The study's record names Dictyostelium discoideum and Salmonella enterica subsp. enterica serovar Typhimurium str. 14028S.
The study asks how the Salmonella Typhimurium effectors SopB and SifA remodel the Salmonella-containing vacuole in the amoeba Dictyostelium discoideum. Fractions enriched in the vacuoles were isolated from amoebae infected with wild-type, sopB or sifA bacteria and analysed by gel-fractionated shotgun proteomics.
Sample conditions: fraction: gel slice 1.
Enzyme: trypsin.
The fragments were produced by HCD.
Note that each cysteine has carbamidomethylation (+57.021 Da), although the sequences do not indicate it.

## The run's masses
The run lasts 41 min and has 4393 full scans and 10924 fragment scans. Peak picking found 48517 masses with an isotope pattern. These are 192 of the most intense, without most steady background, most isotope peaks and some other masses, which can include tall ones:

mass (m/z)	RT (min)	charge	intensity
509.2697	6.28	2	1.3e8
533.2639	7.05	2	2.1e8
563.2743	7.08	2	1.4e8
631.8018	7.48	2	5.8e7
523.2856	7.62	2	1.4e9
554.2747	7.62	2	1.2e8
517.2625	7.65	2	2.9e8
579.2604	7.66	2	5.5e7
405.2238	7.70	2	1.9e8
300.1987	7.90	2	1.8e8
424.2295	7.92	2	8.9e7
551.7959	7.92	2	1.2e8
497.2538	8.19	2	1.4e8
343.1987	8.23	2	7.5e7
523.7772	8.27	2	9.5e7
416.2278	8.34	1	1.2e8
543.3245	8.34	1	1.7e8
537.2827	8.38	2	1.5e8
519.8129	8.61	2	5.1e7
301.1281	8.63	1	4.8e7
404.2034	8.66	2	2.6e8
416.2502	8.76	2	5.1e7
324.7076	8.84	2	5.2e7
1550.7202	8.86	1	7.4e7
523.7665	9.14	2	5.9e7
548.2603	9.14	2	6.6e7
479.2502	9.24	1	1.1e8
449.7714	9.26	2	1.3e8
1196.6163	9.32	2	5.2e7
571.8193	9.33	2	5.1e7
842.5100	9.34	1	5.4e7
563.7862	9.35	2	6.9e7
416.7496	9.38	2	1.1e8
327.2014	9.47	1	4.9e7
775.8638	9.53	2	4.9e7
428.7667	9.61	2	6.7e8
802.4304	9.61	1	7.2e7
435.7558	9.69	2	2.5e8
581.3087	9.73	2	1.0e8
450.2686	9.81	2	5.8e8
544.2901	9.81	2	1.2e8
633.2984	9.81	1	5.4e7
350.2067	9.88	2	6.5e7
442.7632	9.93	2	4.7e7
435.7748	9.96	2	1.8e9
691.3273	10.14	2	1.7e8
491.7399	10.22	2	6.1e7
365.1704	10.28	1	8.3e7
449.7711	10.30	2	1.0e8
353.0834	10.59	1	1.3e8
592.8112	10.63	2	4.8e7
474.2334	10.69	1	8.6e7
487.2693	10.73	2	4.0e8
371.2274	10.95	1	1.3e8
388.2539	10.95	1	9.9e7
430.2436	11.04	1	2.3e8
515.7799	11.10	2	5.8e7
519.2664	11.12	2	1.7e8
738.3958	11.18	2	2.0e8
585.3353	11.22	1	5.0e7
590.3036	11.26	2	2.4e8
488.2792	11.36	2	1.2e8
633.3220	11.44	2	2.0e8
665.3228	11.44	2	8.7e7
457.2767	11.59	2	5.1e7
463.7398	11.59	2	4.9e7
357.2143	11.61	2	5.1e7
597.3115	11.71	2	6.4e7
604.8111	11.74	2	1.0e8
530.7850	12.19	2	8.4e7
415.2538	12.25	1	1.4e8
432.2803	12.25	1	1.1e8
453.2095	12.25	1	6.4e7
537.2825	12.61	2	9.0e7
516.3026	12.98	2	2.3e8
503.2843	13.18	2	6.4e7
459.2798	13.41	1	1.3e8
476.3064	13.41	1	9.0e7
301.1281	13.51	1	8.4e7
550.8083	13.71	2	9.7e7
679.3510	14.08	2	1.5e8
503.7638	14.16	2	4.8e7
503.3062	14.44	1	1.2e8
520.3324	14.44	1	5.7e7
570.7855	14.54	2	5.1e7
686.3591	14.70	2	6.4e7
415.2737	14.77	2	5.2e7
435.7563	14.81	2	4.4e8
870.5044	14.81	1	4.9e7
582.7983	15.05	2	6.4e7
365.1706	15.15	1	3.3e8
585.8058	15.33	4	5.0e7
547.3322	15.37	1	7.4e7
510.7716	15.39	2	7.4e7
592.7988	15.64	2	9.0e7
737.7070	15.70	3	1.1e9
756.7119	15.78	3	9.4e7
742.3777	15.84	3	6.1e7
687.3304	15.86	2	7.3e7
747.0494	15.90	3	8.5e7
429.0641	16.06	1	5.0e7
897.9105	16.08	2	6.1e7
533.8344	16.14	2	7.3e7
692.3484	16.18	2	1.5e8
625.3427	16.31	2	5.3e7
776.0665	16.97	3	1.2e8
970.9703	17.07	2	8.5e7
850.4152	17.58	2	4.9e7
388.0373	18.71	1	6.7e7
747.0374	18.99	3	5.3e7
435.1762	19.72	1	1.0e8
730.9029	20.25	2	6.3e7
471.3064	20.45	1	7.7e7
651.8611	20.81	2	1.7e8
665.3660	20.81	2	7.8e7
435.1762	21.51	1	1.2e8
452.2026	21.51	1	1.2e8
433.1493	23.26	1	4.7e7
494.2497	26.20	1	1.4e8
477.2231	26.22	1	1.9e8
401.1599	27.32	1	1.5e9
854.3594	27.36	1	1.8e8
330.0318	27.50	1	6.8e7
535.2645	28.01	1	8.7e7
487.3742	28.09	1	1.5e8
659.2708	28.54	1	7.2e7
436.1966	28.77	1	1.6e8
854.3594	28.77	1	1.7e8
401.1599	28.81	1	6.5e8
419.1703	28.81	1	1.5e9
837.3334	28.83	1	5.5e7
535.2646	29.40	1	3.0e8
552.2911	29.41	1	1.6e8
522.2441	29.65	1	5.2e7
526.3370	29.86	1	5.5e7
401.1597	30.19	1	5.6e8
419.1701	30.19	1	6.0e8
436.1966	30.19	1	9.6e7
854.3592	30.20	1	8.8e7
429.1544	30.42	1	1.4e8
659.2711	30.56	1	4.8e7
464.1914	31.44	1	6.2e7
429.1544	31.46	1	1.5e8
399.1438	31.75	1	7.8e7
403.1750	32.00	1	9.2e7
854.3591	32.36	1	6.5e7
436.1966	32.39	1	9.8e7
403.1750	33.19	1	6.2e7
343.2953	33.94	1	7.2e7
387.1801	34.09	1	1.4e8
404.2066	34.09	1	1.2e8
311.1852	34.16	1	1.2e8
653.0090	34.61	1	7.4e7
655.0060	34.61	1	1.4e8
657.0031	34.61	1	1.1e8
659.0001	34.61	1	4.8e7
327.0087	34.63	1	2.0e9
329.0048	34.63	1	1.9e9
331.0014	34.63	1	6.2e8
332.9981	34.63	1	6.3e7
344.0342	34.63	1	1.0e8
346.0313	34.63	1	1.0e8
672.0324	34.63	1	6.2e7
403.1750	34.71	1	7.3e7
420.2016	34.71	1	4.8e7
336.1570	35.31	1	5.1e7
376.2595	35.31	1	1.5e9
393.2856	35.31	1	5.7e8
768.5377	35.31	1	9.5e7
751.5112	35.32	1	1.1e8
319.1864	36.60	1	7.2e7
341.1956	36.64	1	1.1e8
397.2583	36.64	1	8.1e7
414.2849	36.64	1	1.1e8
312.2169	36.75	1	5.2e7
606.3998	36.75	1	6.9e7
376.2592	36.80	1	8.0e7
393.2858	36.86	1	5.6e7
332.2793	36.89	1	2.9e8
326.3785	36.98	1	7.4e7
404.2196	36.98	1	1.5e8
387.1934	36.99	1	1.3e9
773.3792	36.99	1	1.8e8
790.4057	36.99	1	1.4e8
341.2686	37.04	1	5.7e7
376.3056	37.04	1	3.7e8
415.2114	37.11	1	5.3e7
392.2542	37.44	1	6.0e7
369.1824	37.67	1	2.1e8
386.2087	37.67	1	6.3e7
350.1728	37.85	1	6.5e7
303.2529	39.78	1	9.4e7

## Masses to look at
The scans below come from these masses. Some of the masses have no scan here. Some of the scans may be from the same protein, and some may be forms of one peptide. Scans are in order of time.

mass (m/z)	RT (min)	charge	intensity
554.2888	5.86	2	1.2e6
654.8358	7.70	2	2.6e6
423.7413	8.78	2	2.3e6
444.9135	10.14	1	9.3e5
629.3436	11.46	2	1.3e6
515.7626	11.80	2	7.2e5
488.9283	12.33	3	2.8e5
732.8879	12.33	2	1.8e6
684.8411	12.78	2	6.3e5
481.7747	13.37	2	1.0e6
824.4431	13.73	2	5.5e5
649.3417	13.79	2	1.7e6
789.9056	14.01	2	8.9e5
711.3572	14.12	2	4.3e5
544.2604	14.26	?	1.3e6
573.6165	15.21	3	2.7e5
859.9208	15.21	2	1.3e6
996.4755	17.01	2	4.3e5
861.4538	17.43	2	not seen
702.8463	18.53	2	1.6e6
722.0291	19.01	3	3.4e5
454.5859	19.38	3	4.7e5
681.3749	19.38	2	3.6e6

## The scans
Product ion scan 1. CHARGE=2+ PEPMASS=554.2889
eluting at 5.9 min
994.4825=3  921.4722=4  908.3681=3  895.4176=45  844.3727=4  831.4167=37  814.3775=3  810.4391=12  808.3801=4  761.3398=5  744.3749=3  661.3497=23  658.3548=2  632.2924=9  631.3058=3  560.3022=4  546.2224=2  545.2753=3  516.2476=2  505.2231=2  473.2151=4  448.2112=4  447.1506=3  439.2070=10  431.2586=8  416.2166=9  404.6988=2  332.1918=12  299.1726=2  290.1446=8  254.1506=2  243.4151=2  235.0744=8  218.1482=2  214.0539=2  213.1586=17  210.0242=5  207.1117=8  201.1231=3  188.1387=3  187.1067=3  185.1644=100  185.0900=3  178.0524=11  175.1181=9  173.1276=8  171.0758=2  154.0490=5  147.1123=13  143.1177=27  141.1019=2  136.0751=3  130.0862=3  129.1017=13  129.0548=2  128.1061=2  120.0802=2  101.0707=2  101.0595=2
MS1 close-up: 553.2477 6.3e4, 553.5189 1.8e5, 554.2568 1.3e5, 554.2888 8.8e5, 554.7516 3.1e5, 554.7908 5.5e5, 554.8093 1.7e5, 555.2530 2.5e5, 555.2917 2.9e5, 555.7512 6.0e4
Best candidate: LVSM(ox)TEVNAK - 99%
Interpreted peaks: 147.11 -> y1, 218.15 -> y2, 332.19 -> y3, 431.26 -> y4, 560.30 -> y5, 661.35 -> y6, 808.38 -> y7, 404.70 -> y7++, 895.42 -> y8, 448.21 -> y8++, 994.48 -> y9, 213.16 -> b2, 129.10 -> y1-H2O, 130.09 -> y1-NH3, 201.12 -> y2-NH3, 831.42 -> y8-CH4SO, 439.21 -> y8-H2O++, 185.16 -> a2, 187.11 -> int(VS), 235.07 -> int(SM(ox))

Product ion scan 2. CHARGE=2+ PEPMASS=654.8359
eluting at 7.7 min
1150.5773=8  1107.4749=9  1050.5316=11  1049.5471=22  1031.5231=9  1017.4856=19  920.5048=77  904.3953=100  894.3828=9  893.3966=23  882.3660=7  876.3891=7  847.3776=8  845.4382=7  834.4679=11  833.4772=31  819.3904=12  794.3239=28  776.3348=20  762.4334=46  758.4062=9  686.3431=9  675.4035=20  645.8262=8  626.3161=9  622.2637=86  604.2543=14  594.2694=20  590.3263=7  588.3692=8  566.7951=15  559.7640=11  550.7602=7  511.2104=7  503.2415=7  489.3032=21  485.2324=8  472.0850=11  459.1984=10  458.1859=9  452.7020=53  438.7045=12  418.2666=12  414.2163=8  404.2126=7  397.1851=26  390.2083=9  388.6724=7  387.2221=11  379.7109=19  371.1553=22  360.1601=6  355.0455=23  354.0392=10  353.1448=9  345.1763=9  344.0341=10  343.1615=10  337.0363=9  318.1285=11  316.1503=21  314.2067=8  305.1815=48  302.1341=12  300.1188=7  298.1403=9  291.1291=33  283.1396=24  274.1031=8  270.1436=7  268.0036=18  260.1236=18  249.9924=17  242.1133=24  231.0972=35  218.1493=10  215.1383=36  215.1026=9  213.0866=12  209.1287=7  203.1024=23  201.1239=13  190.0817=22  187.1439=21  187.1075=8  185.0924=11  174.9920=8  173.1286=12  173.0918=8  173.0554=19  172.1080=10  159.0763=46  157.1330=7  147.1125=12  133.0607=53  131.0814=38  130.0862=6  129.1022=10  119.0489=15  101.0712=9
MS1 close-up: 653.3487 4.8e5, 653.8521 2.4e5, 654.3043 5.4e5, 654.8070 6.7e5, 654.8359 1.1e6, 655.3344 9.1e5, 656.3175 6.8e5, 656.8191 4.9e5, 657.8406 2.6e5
Best candidate: SATESASSVAISAK - 99%
Interpreted peaks: 147.11 -> y1, 218.15 -> y2, 305.18 -> y3, 418.27 -> y4, 489.30 -> y5, 588.37 -> y6, 675.40 -> y7, 762.43 -> y8, 833.48 -> y9, 920.50 -> y10, 1049.55 -> y11, 159.08 -> b2, 260.12 -> b3, 129.10 -> y1-H2O, 130.09 -> y1-NH3, 201.12 -> y2-NH3, 566.80 -> y12-H2O++, 242.11 -> b3-H2O, 371.16 -> b4-H2O, 458.19 -> b5-H2O, 131.08 -> a2, 645.83 -> precursor-H2O++, 300.12 -> int(TES-H2O), 302.13 -> int(ATE), 318.13 -> int(TES), 345.18 -> int(ASSV)

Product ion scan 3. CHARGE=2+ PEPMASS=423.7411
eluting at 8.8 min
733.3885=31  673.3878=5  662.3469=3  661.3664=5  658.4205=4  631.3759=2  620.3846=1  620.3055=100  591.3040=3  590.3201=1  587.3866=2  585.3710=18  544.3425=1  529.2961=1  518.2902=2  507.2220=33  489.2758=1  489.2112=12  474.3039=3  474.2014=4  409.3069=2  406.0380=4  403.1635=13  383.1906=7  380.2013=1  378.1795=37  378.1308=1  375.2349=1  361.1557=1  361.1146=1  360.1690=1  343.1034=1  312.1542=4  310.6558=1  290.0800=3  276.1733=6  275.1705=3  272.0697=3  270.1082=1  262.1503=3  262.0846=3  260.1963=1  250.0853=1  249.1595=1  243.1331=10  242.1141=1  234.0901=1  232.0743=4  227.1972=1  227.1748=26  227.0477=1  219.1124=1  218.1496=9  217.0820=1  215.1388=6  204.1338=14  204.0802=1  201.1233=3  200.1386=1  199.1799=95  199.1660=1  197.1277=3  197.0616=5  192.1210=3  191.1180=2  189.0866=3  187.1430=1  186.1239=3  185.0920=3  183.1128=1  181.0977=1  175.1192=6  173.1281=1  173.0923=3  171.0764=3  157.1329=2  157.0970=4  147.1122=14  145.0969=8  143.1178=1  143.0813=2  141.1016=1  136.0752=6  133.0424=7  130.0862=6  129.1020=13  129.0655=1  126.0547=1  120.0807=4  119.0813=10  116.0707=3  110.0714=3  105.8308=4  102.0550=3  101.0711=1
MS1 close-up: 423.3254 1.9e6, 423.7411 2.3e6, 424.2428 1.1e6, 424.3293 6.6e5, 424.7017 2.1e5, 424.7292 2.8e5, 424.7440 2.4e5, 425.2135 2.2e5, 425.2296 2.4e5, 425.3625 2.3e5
Best candidate: LLIECAK - 99%
Interpreted peaks: 147.11 -> y1, 218.15 -> y2, 378.18 -> y3, 507.22 -> y4, 620.31 -> y5, 310.66 -> y5++, 733.39 -> y6, 227.17 -> b2, 129.10 -> y1-H2O, 130.09 -> y1-NH3, 200.14 -> y2-H2O, 201.12 -> y2-NH3, 360.17 -> y3-H2O, 361.16 -> y3-NH3, 489.21 -> y4-H2O, 199.18 -> a2, 204.08 -> int(CA-CO), 215.14 -> int(IE-CO), 232.07 -> int(CA), 243.13 -> int(IE), 262.08 -> int(EC-CO), 272.07 -> int(EC-H2O), 290.08 -> int(EC), 343.10 -> int(ECA-H2O), 361.11 -> int(ECA), 403.16 -> int(IEC), 474.20 -> int(IECA), 102.06 -> E immonium, 133.04 -> C(cam) immonium

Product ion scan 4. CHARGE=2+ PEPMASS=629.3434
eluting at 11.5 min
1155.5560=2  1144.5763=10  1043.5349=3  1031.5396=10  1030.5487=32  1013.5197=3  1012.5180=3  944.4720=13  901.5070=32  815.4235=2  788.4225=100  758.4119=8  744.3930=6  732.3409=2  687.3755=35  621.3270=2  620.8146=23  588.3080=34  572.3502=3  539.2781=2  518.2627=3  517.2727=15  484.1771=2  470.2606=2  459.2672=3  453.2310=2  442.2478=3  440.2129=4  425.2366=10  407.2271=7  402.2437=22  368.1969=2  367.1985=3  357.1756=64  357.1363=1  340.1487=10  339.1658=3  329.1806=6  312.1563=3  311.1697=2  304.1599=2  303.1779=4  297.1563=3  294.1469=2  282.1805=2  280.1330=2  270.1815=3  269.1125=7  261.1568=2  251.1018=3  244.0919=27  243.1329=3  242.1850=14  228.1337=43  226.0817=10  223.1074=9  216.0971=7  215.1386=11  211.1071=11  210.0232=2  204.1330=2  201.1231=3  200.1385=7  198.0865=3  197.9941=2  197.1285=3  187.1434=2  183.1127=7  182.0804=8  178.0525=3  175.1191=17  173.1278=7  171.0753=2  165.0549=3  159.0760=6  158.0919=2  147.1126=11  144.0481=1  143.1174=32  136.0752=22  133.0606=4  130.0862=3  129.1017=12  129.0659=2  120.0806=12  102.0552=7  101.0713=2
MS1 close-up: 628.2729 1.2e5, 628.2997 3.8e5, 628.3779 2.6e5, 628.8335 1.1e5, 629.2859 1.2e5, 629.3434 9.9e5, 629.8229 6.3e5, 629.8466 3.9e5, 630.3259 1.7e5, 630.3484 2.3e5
Best candidate: INEITVADVQR - 99%
Interpreted peaks: 175.12 -> y1, 303.18 -> y2, 402.24 -> y3, 517.27 -> y4, 588.31 -> y5, 687.38 -> y6, 788.42 -> y7, 901.51 -> y8, 1030.55 -> y9, 228.13 -> b2, 357.18 -> b3, 470.26 -> b4, 158.09 -> y1-NH3, 442.25 -> y8-H2O++, 1013.52 -> y9-NH3, 211.11 -> b2-NH3, 339.17 -> b3-H2O, 340.15 -> b3-NH3, 453.23 -> b4-NH3, 200.14 -> a2, 329.18 -> a3, 173.13 -> int(TV-CO), 183.11 -> int(TV-H2O), 187.14 -> int(IT-CO), 197.13 -> int(IT-H2O), 201.12 -> int(TV), 215.14 -> int(IT), 216.10 -> int(NE-CO), 226.08 -> int(NE-H2O), 243.13 -> int(EI), 244.09 -> int(NE), 101.07 -> Q immonium, 102.06 -> E immonium

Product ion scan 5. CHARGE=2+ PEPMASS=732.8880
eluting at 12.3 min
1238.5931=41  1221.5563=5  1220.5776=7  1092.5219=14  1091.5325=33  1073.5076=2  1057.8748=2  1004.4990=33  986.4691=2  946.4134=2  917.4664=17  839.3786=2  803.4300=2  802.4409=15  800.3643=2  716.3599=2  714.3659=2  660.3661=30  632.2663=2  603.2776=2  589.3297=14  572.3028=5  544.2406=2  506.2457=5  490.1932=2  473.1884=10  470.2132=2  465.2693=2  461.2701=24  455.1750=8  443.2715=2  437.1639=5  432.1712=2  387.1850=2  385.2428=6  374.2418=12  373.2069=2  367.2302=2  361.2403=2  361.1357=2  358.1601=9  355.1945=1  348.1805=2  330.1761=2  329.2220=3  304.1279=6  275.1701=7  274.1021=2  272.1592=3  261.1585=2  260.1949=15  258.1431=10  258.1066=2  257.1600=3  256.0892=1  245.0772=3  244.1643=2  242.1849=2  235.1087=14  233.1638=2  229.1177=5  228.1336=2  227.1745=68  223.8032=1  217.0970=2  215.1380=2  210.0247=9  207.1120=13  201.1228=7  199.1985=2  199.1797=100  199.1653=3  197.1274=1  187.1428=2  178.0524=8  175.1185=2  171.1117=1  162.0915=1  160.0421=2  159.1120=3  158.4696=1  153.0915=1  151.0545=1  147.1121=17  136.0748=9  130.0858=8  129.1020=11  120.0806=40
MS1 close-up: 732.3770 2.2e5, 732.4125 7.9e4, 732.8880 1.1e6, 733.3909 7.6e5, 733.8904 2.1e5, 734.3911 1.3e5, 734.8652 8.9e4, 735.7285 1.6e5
Best candidate: LIFSSDAAAQSVQK - 99%
Interpreted peaks: 147.11 -> y1, 275.17 -> y2, 589.33 -> y5, 660.37 -> y6, 802.44 -> y8, 917.47 -> y9, 1238.59 -> y12, 227.17 -> b2, 374.24 -> b3, 461.27 -> b4, 1004.50 -> b10, 1091.53 -> b11, 129.10 -> y1-H2O, 130.09 -> y1-NH3, 257.16 -> y2-H2O, 258.14 -> y2-NH3, 572.30 -> y5-NH3, 1220.58 -> y12-H2O, 716.36 -> b7-H2O, 199.18 -> a2, 207.11 -> int(FS-CO), 217.10 -> int(FS-H2O), 228.13 -> int(VQ), 233.16 -> int(IF-CO), 235.11 -> int(FS), 256.09 -> int(SDA-H2O), 258.11 -> int(DAA), 261.16 -> int(IF), 274.10 -> int(SDA), 361.14 -> int(SSDA), 437.16 -> int(FSSD), 120.08 -> F immonium

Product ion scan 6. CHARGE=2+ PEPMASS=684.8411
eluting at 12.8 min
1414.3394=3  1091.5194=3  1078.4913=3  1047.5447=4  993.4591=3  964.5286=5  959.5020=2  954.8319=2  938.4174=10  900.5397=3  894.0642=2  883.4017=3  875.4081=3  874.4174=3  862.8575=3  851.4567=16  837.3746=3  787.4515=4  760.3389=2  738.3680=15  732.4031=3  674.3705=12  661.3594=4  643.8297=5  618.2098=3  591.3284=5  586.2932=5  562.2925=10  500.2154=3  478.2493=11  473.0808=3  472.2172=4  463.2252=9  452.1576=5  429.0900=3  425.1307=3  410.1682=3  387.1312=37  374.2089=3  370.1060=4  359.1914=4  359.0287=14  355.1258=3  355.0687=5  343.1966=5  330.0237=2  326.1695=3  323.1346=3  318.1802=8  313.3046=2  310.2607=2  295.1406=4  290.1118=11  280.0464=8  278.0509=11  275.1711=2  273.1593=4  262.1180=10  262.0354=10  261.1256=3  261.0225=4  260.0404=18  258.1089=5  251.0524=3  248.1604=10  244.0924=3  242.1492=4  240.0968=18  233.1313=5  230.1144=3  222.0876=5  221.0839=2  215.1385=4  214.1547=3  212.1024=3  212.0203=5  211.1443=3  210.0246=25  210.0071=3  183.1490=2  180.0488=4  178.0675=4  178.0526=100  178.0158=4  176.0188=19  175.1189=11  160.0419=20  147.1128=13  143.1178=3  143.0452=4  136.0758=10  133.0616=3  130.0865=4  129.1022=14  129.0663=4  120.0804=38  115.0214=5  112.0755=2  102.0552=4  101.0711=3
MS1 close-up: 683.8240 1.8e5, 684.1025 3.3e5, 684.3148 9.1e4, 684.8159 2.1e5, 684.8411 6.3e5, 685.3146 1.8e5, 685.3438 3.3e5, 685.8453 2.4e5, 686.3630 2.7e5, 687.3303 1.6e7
Best candidate: EQM(ox)LLM(ox)LTETK - 99%
Interpreted peaks: 147.11 -> y1, 248.16 -> y2, 478.25 -> y4, 591.33 -> y5, 738.37 -> y6, 851.46 -> y7, 964.53 -> y8, 258.11 -> b2, 129.10 -> y1-H2O, 130.09 -> y1-NH3, 359.19 -> y3-H2O, 674.37 -> y6-CH4SO, 787.45 -> y7-CH4SO, 900.54 -> y8-CH4SO, 240.10 -> b2-H2O, 387.13 -> b3-H2O, 500.22 -> b4-H2O, 760.34 -> b6-H2O, 874.42 -> b7-NH3, 102.06 -> a1, 230.11 -> a2, 374.21 -> int(M(ox)LL), 101.07 -> Q immonium

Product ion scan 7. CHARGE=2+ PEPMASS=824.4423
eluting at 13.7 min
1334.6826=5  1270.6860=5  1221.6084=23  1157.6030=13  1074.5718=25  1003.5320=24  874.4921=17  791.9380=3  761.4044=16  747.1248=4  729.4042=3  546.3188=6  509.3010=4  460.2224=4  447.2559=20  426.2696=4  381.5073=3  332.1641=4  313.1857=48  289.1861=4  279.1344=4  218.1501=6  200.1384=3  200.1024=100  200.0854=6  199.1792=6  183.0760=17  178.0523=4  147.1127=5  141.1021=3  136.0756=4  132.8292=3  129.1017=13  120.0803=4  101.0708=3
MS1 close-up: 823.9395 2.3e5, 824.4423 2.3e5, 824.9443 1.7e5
Best candidate: AQIIM(ox)AELNTVGTAAK with an M+1 precursor - 99%
Interpreted peaks: 147.11 -> y1, 218.15 -> y2, 289.19 -> y3, 447.26 -> y5, 546.32 -> y6, 761.40 -> y8, 874.49 -> y9, 1003.53 -> y10, 1074.57 -> y11, 1221.61 -> y12, 1334.68 -> y13, 200.10 -> b2, 313.19 -> b3, 426.27 -> b4, 129.10 -> y1-H2O, 200.14 -> y2-H2O, 1157.60 -> y12-CH4SO, 1270.69 -> y13-CH4SO, 183.08 -> b2-NH3, 791.94 -> precursor-CH4SO++, 332.16 -> int(IM(ox)A), 101.07 -> Q immonium

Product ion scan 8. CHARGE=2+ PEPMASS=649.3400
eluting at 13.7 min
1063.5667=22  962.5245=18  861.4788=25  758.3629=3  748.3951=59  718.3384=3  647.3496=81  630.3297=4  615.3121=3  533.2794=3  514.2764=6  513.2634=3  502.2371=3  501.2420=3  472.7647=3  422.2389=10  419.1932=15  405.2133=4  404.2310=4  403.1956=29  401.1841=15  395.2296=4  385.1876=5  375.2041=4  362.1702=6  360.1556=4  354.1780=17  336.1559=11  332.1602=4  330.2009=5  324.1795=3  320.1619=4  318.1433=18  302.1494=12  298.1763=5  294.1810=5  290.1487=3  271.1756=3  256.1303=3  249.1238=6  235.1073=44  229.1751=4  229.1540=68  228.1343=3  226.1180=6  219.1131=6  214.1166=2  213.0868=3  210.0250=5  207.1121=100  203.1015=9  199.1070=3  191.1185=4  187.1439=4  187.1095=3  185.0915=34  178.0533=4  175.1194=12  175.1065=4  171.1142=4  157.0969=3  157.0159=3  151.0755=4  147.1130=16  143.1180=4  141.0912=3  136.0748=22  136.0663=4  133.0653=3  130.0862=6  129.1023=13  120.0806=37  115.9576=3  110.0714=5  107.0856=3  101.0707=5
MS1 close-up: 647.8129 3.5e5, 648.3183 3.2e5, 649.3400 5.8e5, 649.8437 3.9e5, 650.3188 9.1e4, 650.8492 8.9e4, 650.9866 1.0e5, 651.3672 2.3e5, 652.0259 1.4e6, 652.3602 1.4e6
Best candidate: SFTTLTPQQFK - 99%
Interpreted peaks: 147.11 -> y1, 294.18 -> y2, 422.24 -> y3, 647.35 -> y5, 324.18 -> y5++, 861.48 -> y7, 962.52 -> y8, 1063.57 -> y9, 235.11 -> b2, 336.16 -> b3, 748.40 -> b7, 129.10 -> y1-H2O, 130.09 -> y1-NH3, 404.23 -> y3-H2O, 405.21 -> y3-NH3, 533.28 -> y4-NH3, 630.33 -> y5-NH3, 472.76 -> y8-H2O++, 318.14 -> b3-H2O, 419.19 -> b4-H2O, 207.11 -> a2, 171.11 -> int(TP-CO), 175.11 -> int(TT-CO), 185.09 -> int(TT-H2O), 199.11 -> int(TP), 203.10 -> int(TT), 226.12 -> int(PQ), 249.12 -> int(FT), 354.18 -> int(PQQ), 501.24 -> int(PQQF), 101.07 -> Q immonium, 120.08 -> F immonium

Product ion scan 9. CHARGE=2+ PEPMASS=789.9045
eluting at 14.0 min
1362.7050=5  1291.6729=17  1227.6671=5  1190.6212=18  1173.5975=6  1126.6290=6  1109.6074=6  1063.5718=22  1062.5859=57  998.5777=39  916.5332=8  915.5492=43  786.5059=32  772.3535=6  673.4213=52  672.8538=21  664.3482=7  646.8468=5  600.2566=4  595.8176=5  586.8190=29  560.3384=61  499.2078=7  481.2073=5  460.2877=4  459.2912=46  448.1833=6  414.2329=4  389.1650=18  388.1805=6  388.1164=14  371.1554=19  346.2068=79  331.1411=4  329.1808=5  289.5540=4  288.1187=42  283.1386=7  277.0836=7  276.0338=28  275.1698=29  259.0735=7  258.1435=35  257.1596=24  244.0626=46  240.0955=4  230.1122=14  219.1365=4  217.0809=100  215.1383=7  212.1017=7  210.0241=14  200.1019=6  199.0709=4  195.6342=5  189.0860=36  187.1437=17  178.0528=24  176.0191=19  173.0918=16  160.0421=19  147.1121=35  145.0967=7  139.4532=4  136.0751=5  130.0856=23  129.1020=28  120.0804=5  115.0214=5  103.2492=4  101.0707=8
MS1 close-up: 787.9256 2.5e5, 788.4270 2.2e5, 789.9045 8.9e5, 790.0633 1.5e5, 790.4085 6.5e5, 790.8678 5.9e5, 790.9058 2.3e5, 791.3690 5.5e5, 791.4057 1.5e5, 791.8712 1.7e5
Best candidate: SEATQM(ox)ELLTLAQK - 99%
Interpreted peaks: 147.11 -> y1, 275.17 -> y2, 346.21 -> y3, 459.29 -> y4, 560.34 -> y5, 673.42 -> y6, 786.51 -> y7, 915.55 -> y8, 1062.59 -> y9, 595.82 -> y10++, 217.08 -> b2, 288.12 -> b3, 389.17 -> b4, 129.10 -> y1-H2O, 130.09 -> y1-NH3, 257.16 -> y2-H2O, 258.14 -> y2-NH3, 329.18 -> y3-NH3, 998.58 -> y9-CH4SO, 586.82 -> y10-H2O++, 672.85 -> y12-H2O++, 199.07 -> b2-H2O, 371.16 -> b4-H2O, 499.21 -> b5-H2O, 600.26 -> b6-CH4SO, 189.09 -> a2, 145.10 -> int(AT-CO), 173.09 -> int(AT), 187.14 -> int(LT-CO), 200.10 -> int(AQ), 212.10 -> int(TQ-H2O), 215.14 -> int(LT), 230.11 -> int(TQ), 259.07 -> int(M(ox)E-H2O), 277.08 -> int(M(ox)E), 414.23 -> int(TLAQ), 448.18 -> int(ATQM(ox)), 101.07 -> Q immonium

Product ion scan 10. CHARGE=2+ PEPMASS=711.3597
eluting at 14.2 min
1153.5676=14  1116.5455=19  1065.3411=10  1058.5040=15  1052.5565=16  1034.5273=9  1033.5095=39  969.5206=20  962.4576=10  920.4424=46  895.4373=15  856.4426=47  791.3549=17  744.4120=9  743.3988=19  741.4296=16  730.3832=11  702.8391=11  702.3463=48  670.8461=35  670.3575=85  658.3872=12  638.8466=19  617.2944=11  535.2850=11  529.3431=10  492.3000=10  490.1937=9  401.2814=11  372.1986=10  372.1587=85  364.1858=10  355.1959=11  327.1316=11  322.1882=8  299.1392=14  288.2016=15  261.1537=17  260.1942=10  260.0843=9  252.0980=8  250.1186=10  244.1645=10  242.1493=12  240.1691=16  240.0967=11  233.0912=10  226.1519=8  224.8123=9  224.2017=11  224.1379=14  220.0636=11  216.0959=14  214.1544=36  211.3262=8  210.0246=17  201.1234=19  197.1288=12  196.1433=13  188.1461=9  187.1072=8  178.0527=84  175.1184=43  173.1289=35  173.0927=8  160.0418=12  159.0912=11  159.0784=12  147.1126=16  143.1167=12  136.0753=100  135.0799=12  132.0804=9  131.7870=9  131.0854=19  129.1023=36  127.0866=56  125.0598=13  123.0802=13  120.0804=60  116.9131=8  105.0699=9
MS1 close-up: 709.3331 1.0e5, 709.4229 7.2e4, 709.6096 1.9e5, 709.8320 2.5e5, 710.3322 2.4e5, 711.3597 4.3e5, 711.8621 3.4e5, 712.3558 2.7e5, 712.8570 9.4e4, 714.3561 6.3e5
Best candidate: QLM(ox)IDM(ox)EQLIR - 99%
Interpreted peaks: 175.12 -> y1, 288.20 -> y2, 401.28 -> y3, 529.34 -> y4, 658.39 -> y5, 920.44 -> y7, 242.15 -> b2, 617.29 -> b5, 224.14 -> b2-H2O, 372.16 -> b3-NH3, 214.15 -> a2, 702.35 -> precursor-H2O++, 702.84 -> precursor-NH3++

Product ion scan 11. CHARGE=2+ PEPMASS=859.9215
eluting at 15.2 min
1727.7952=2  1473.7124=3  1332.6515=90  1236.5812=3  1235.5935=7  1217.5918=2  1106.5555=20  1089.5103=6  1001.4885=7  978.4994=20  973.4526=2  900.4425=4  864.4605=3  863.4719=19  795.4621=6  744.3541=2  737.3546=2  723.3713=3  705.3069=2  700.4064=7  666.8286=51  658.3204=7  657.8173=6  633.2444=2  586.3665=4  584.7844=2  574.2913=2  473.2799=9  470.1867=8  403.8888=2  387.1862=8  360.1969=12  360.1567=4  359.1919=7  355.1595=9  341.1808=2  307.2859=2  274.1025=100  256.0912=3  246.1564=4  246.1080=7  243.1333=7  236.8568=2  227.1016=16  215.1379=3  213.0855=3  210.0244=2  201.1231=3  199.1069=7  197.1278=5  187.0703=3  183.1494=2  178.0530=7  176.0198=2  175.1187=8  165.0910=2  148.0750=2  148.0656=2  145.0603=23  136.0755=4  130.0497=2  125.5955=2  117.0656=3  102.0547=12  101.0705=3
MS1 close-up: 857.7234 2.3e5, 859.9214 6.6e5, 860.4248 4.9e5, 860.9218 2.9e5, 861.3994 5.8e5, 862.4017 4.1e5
Best candidate: SGEIPEQDYNLLNAR - 99%
Interpreted peaks: 175.12 -> y1, 246.16 -> y2, 360.20 -> y3, 473.28 -> y4, 586.37 -> y5, 700.41 -> y6, 863.47 -> y7, 978.50 -> y8, 1106.56 -> y9, 1235.59 -> y10, 1332.65 -> y11, 666.83 -> y11++, 723.37 -> y12++, 145.06 -> b2, 274.10 -> b3, 387.19 -> b4, 1217.59 -> y10-H2O, 657.82 -> y11-H2O++, 658.32 -> y11-NH3++, 256.09 -> b3-H2O, 117.07 -> a2, 246.11 -> a3, 359.19 -> a4, 187.07 -> int(GE), 199.11 -> int(PE-CO), 215.14 -> int(EI-CO), 227.10 -> int(PE), 243.13 -> int(EI), 355.16 -> int(PEQ), 470.19 -> int(PEQD), 101.07 -> Q immonium, 102.05 -> E immonium, 136.08 -> Y immonium

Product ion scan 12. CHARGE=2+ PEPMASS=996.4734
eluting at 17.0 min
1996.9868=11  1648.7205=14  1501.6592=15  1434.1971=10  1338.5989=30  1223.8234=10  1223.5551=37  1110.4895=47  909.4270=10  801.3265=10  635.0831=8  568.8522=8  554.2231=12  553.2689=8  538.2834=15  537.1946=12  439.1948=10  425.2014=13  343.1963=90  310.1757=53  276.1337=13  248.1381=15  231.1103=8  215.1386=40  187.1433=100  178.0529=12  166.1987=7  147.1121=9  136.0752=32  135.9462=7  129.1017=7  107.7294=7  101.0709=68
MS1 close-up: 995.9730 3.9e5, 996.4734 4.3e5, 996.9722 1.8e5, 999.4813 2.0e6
Best candidate: TLQFYDINSDQQLDYK with an M+1 precursor - 99%
Interpreted peaks: 147.11 -> y1, 310.18 -> y2, 425.20 -> y3, 538.28 -> y4, 909.43 -> y7, 1110.49 -> y9, 1338.60 -> y11, 1501.66 -> y12, 1648.72 -> y13, 215.14 -> b2, 343.20 -> b3, 129.10 -> y1-H2O, 187.14 -> a2, 248.14 -> int(QF-CO), 276.13 -> int(QF), 439.19 -> int(QFY), 554.22 -> int(QFYD), 101.07 -> Q immonium, 136.08 -> Y immonium

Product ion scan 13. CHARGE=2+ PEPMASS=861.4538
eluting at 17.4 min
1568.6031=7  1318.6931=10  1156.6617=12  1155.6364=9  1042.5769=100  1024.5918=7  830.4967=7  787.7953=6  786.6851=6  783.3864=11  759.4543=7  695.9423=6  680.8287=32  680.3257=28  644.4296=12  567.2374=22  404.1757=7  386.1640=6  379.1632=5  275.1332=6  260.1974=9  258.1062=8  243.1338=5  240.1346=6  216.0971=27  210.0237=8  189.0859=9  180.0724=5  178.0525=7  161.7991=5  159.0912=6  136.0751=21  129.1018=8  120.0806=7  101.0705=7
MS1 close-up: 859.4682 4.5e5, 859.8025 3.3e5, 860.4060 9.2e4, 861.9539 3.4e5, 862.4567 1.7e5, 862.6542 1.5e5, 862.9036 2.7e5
Best candidate: TSSQYLPDAN(deam)GITLLK - 99%
Interpreted peaks: 260.20 -> y2, 644.43 -> y6, 759.45 -> y7, 830.50 -> y8, 1042.58 -> y10, 189.09 -> b2, 404.18 -> b4, 567.24 -> b5, 680.33 -> b6, 129.10 -> y1-H2O, 258.11 -> b3-H2O, 386.16 -> b4-H2O, 216.10 -> int(SQ), 101.07 -> Q immonium, 136.08 -> Y immonium

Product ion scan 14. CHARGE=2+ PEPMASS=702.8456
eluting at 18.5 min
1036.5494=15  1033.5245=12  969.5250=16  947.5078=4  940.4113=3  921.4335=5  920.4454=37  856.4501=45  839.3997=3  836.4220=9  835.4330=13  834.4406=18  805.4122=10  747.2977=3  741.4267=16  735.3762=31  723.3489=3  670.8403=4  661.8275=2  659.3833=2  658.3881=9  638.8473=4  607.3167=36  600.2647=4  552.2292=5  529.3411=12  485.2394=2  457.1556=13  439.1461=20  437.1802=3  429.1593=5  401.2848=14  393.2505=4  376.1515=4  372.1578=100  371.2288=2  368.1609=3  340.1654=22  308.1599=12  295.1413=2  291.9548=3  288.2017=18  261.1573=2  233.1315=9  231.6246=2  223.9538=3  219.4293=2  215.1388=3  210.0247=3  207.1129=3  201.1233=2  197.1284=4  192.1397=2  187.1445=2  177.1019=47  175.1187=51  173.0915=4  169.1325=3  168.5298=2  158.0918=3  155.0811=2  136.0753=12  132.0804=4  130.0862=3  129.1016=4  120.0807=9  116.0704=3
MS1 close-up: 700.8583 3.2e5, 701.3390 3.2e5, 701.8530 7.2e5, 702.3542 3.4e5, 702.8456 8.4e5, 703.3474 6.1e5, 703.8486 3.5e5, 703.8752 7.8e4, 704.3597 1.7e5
Against scan 10, this peptide measures about 17.03 Da lighter. Recurring here: that scan's y1, y2, y3, y4, y5 and y7. Moved by the same mass: that scan's b5 to 600.26.
Best candidate: (pyro)-QLM(ox)IDM(ox)EQLIR - 99%
Interpreted peaks: 175.12 -> y1, 288.20 -> y2, 401.28 -> y3, 529.34 -> y4, 658.39 -> y5, 805.41 -> y6, 920.45 -> y7, 1033.52 -> y8, 372.16 -> b3, 485.24 -> b4, 600.26 -> b5, 747.30 -> b6, 158.09 -> y1-NH3, 856.45 -> y7-CH4SO, 969.53 -> y8-CH4SO, 207.11 -> b2-H2O, 308.16 -> b3-CH4SO, 197.13 -> a2, 670.84 -> precursor-CH4SO++, 376.15 -> int(M(ox)ID)

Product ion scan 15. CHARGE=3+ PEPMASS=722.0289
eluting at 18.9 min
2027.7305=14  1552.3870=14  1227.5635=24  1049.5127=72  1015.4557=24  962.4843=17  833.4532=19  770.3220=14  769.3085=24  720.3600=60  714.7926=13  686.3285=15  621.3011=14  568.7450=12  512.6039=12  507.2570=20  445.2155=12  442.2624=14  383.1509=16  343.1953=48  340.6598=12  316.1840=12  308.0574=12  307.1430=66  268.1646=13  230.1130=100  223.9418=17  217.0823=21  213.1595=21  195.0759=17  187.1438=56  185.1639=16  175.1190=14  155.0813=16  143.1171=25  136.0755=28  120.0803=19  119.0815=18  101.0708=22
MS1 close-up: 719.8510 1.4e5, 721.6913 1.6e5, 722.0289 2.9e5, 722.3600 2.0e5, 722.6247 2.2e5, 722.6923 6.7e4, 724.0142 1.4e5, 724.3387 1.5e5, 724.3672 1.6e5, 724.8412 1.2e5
Best candidate: TQLVDESQNVSEIVNSICK with an M+1 precursor - 99%
Interpreted peaks: 307.14 -> y2, 507.26 -> y4, 621.30 -> y5, 720.36 -> y6, 833.45 -> y7, 962.48 -> y8, 1049.51 -> y9, 230.11 -> b2, 343.20 -> b3, 442.26 -> b4, 686.33 -> b6, 1015.46 -> b9, 185.16 -> int(LV-CO), 213.16 -> int(LV), 217.08 -> int(ES), 101.07 -> Q immonium

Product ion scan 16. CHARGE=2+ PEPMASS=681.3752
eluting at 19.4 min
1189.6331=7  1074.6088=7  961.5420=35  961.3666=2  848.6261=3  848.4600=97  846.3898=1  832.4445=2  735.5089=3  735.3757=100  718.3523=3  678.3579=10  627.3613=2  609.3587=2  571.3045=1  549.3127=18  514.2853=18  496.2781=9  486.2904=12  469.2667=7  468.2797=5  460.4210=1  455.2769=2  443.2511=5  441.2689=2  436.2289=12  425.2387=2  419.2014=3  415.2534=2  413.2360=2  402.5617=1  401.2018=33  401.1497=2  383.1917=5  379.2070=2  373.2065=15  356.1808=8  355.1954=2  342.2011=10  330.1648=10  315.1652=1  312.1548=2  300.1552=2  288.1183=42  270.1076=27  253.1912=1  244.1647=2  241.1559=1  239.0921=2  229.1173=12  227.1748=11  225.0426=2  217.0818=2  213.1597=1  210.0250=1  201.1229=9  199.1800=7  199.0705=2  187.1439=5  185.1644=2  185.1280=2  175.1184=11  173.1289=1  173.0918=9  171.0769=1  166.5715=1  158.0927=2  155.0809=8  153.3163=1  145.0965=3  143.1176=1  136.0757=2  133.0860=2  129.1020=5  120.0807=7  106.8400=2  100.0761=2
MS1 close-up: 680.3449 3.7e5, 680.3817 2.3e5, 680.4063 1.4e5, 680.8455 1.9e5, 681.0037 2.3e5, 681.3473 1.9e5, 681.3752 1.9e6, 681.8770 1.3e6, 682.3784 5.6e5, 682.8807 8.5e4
Best candidate: ATDLLIGELGGFR - 99%
Interpreted peaks: 175.12 -> y1, 379.21 -> y3, 436.23 -> y4, 549.31 -> y5, 678.36 -> y6, 735.38 -> y7, 848.46 -> y8, 961.54 -> y9, 173.09 -> b2, 288.12 -> b3, 401.20 -> b4, 514.29 -> b5, 158.09 -> y1-NH3, 419.20 -> y4-NH3, 718.35 -> y7-NH3, 155.08 -> b2-H2O, 270.11 -> b3-H2O, 383.19 -> b4-H2O, 496.28 -> b5-H2O, 609.36 -> b6-H2O, 145.10 -> a2, 373.21 -> a4, 486.29 -> a5, 199.07 -> int(TD-H2O), 199.18 -> int(LL-CO), 201.12 -> int(DL-CO), 217.08 -> int(TD), 227.17 -> int(LL), 229.12 -> int(DL), 300.16 -> int(IGE), 312.15 -> int(TDL-H2O), 330.16 -> int(TDL), 342.20 -> int(DLL), 413.24 -> int(LIGE), 443.25 -> int(TDLL), 120.08 -> F immonium

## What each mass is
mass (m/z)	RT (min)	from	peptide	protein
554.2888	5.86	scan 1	LVSM(ox)TEVNAK	talA
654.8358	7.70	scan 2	SATESASSVAISAK	talA
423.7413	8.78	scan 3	LLIECAK	talA
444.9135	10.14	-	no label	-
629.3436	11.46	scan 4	INEITVADVQR	mppB
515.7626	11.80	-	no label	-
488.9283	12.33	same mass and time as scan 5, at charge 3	LIFSSDAAAQSVQK	talA
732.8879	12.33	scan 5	LIFSSDAAAQSVQK	talA
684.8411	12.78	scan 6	EQM(ox)LLM(ox)LTETK	talA
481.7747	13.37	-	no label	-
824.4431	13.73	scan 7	AQIIM(ox)AELNTVGTAAK with an M+1 precursor	talA
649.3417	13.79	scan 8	SFTTLTPQQFK	talA
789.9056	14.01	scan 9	SEATQM(ox)ELLTLAQK	talA
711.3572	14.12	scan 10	QLM(ox)IDM(ox)EQLIR	talA
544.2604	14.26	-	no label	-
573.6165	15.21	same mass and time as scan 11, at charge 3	SGEIPEQDYNLLNAR	talA
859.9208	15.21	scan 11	SGEIPEQDYNLLNAR	talA
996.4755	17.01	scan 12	TLQFYDINSDQQLDYK with an M+1 precursor	talA
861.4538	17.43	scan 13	TSSQYLPDAN(deam)GITLLK	talA
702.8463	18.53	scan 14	(pyro)-QLM(ox)IDM(ox)EQLIR	talA
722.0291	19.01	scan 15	TQLVDESQNVSEIVNSICK with an M+1 precursor	talA
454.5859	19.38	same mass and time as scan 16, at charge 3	ATDLLIGELGGFR	talA
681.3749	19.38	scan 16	ATDLLIGELGGFR	talA

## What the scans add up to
- Scans 1, 2, 3, 5, 6, 7, 8, 9, 10, 11, 12, 13, 14, 15 and 16: 14 peptides of Talin-A (talA, P0CE95). These scans cover residues 65-80, 97-115, 248-257, 297-307, 428-440, 453-463, 504-519, 598-604, 687-701, 887-902, 927-940, 968-981, 1070-1083 and 1104-1114 of its 2492 residues.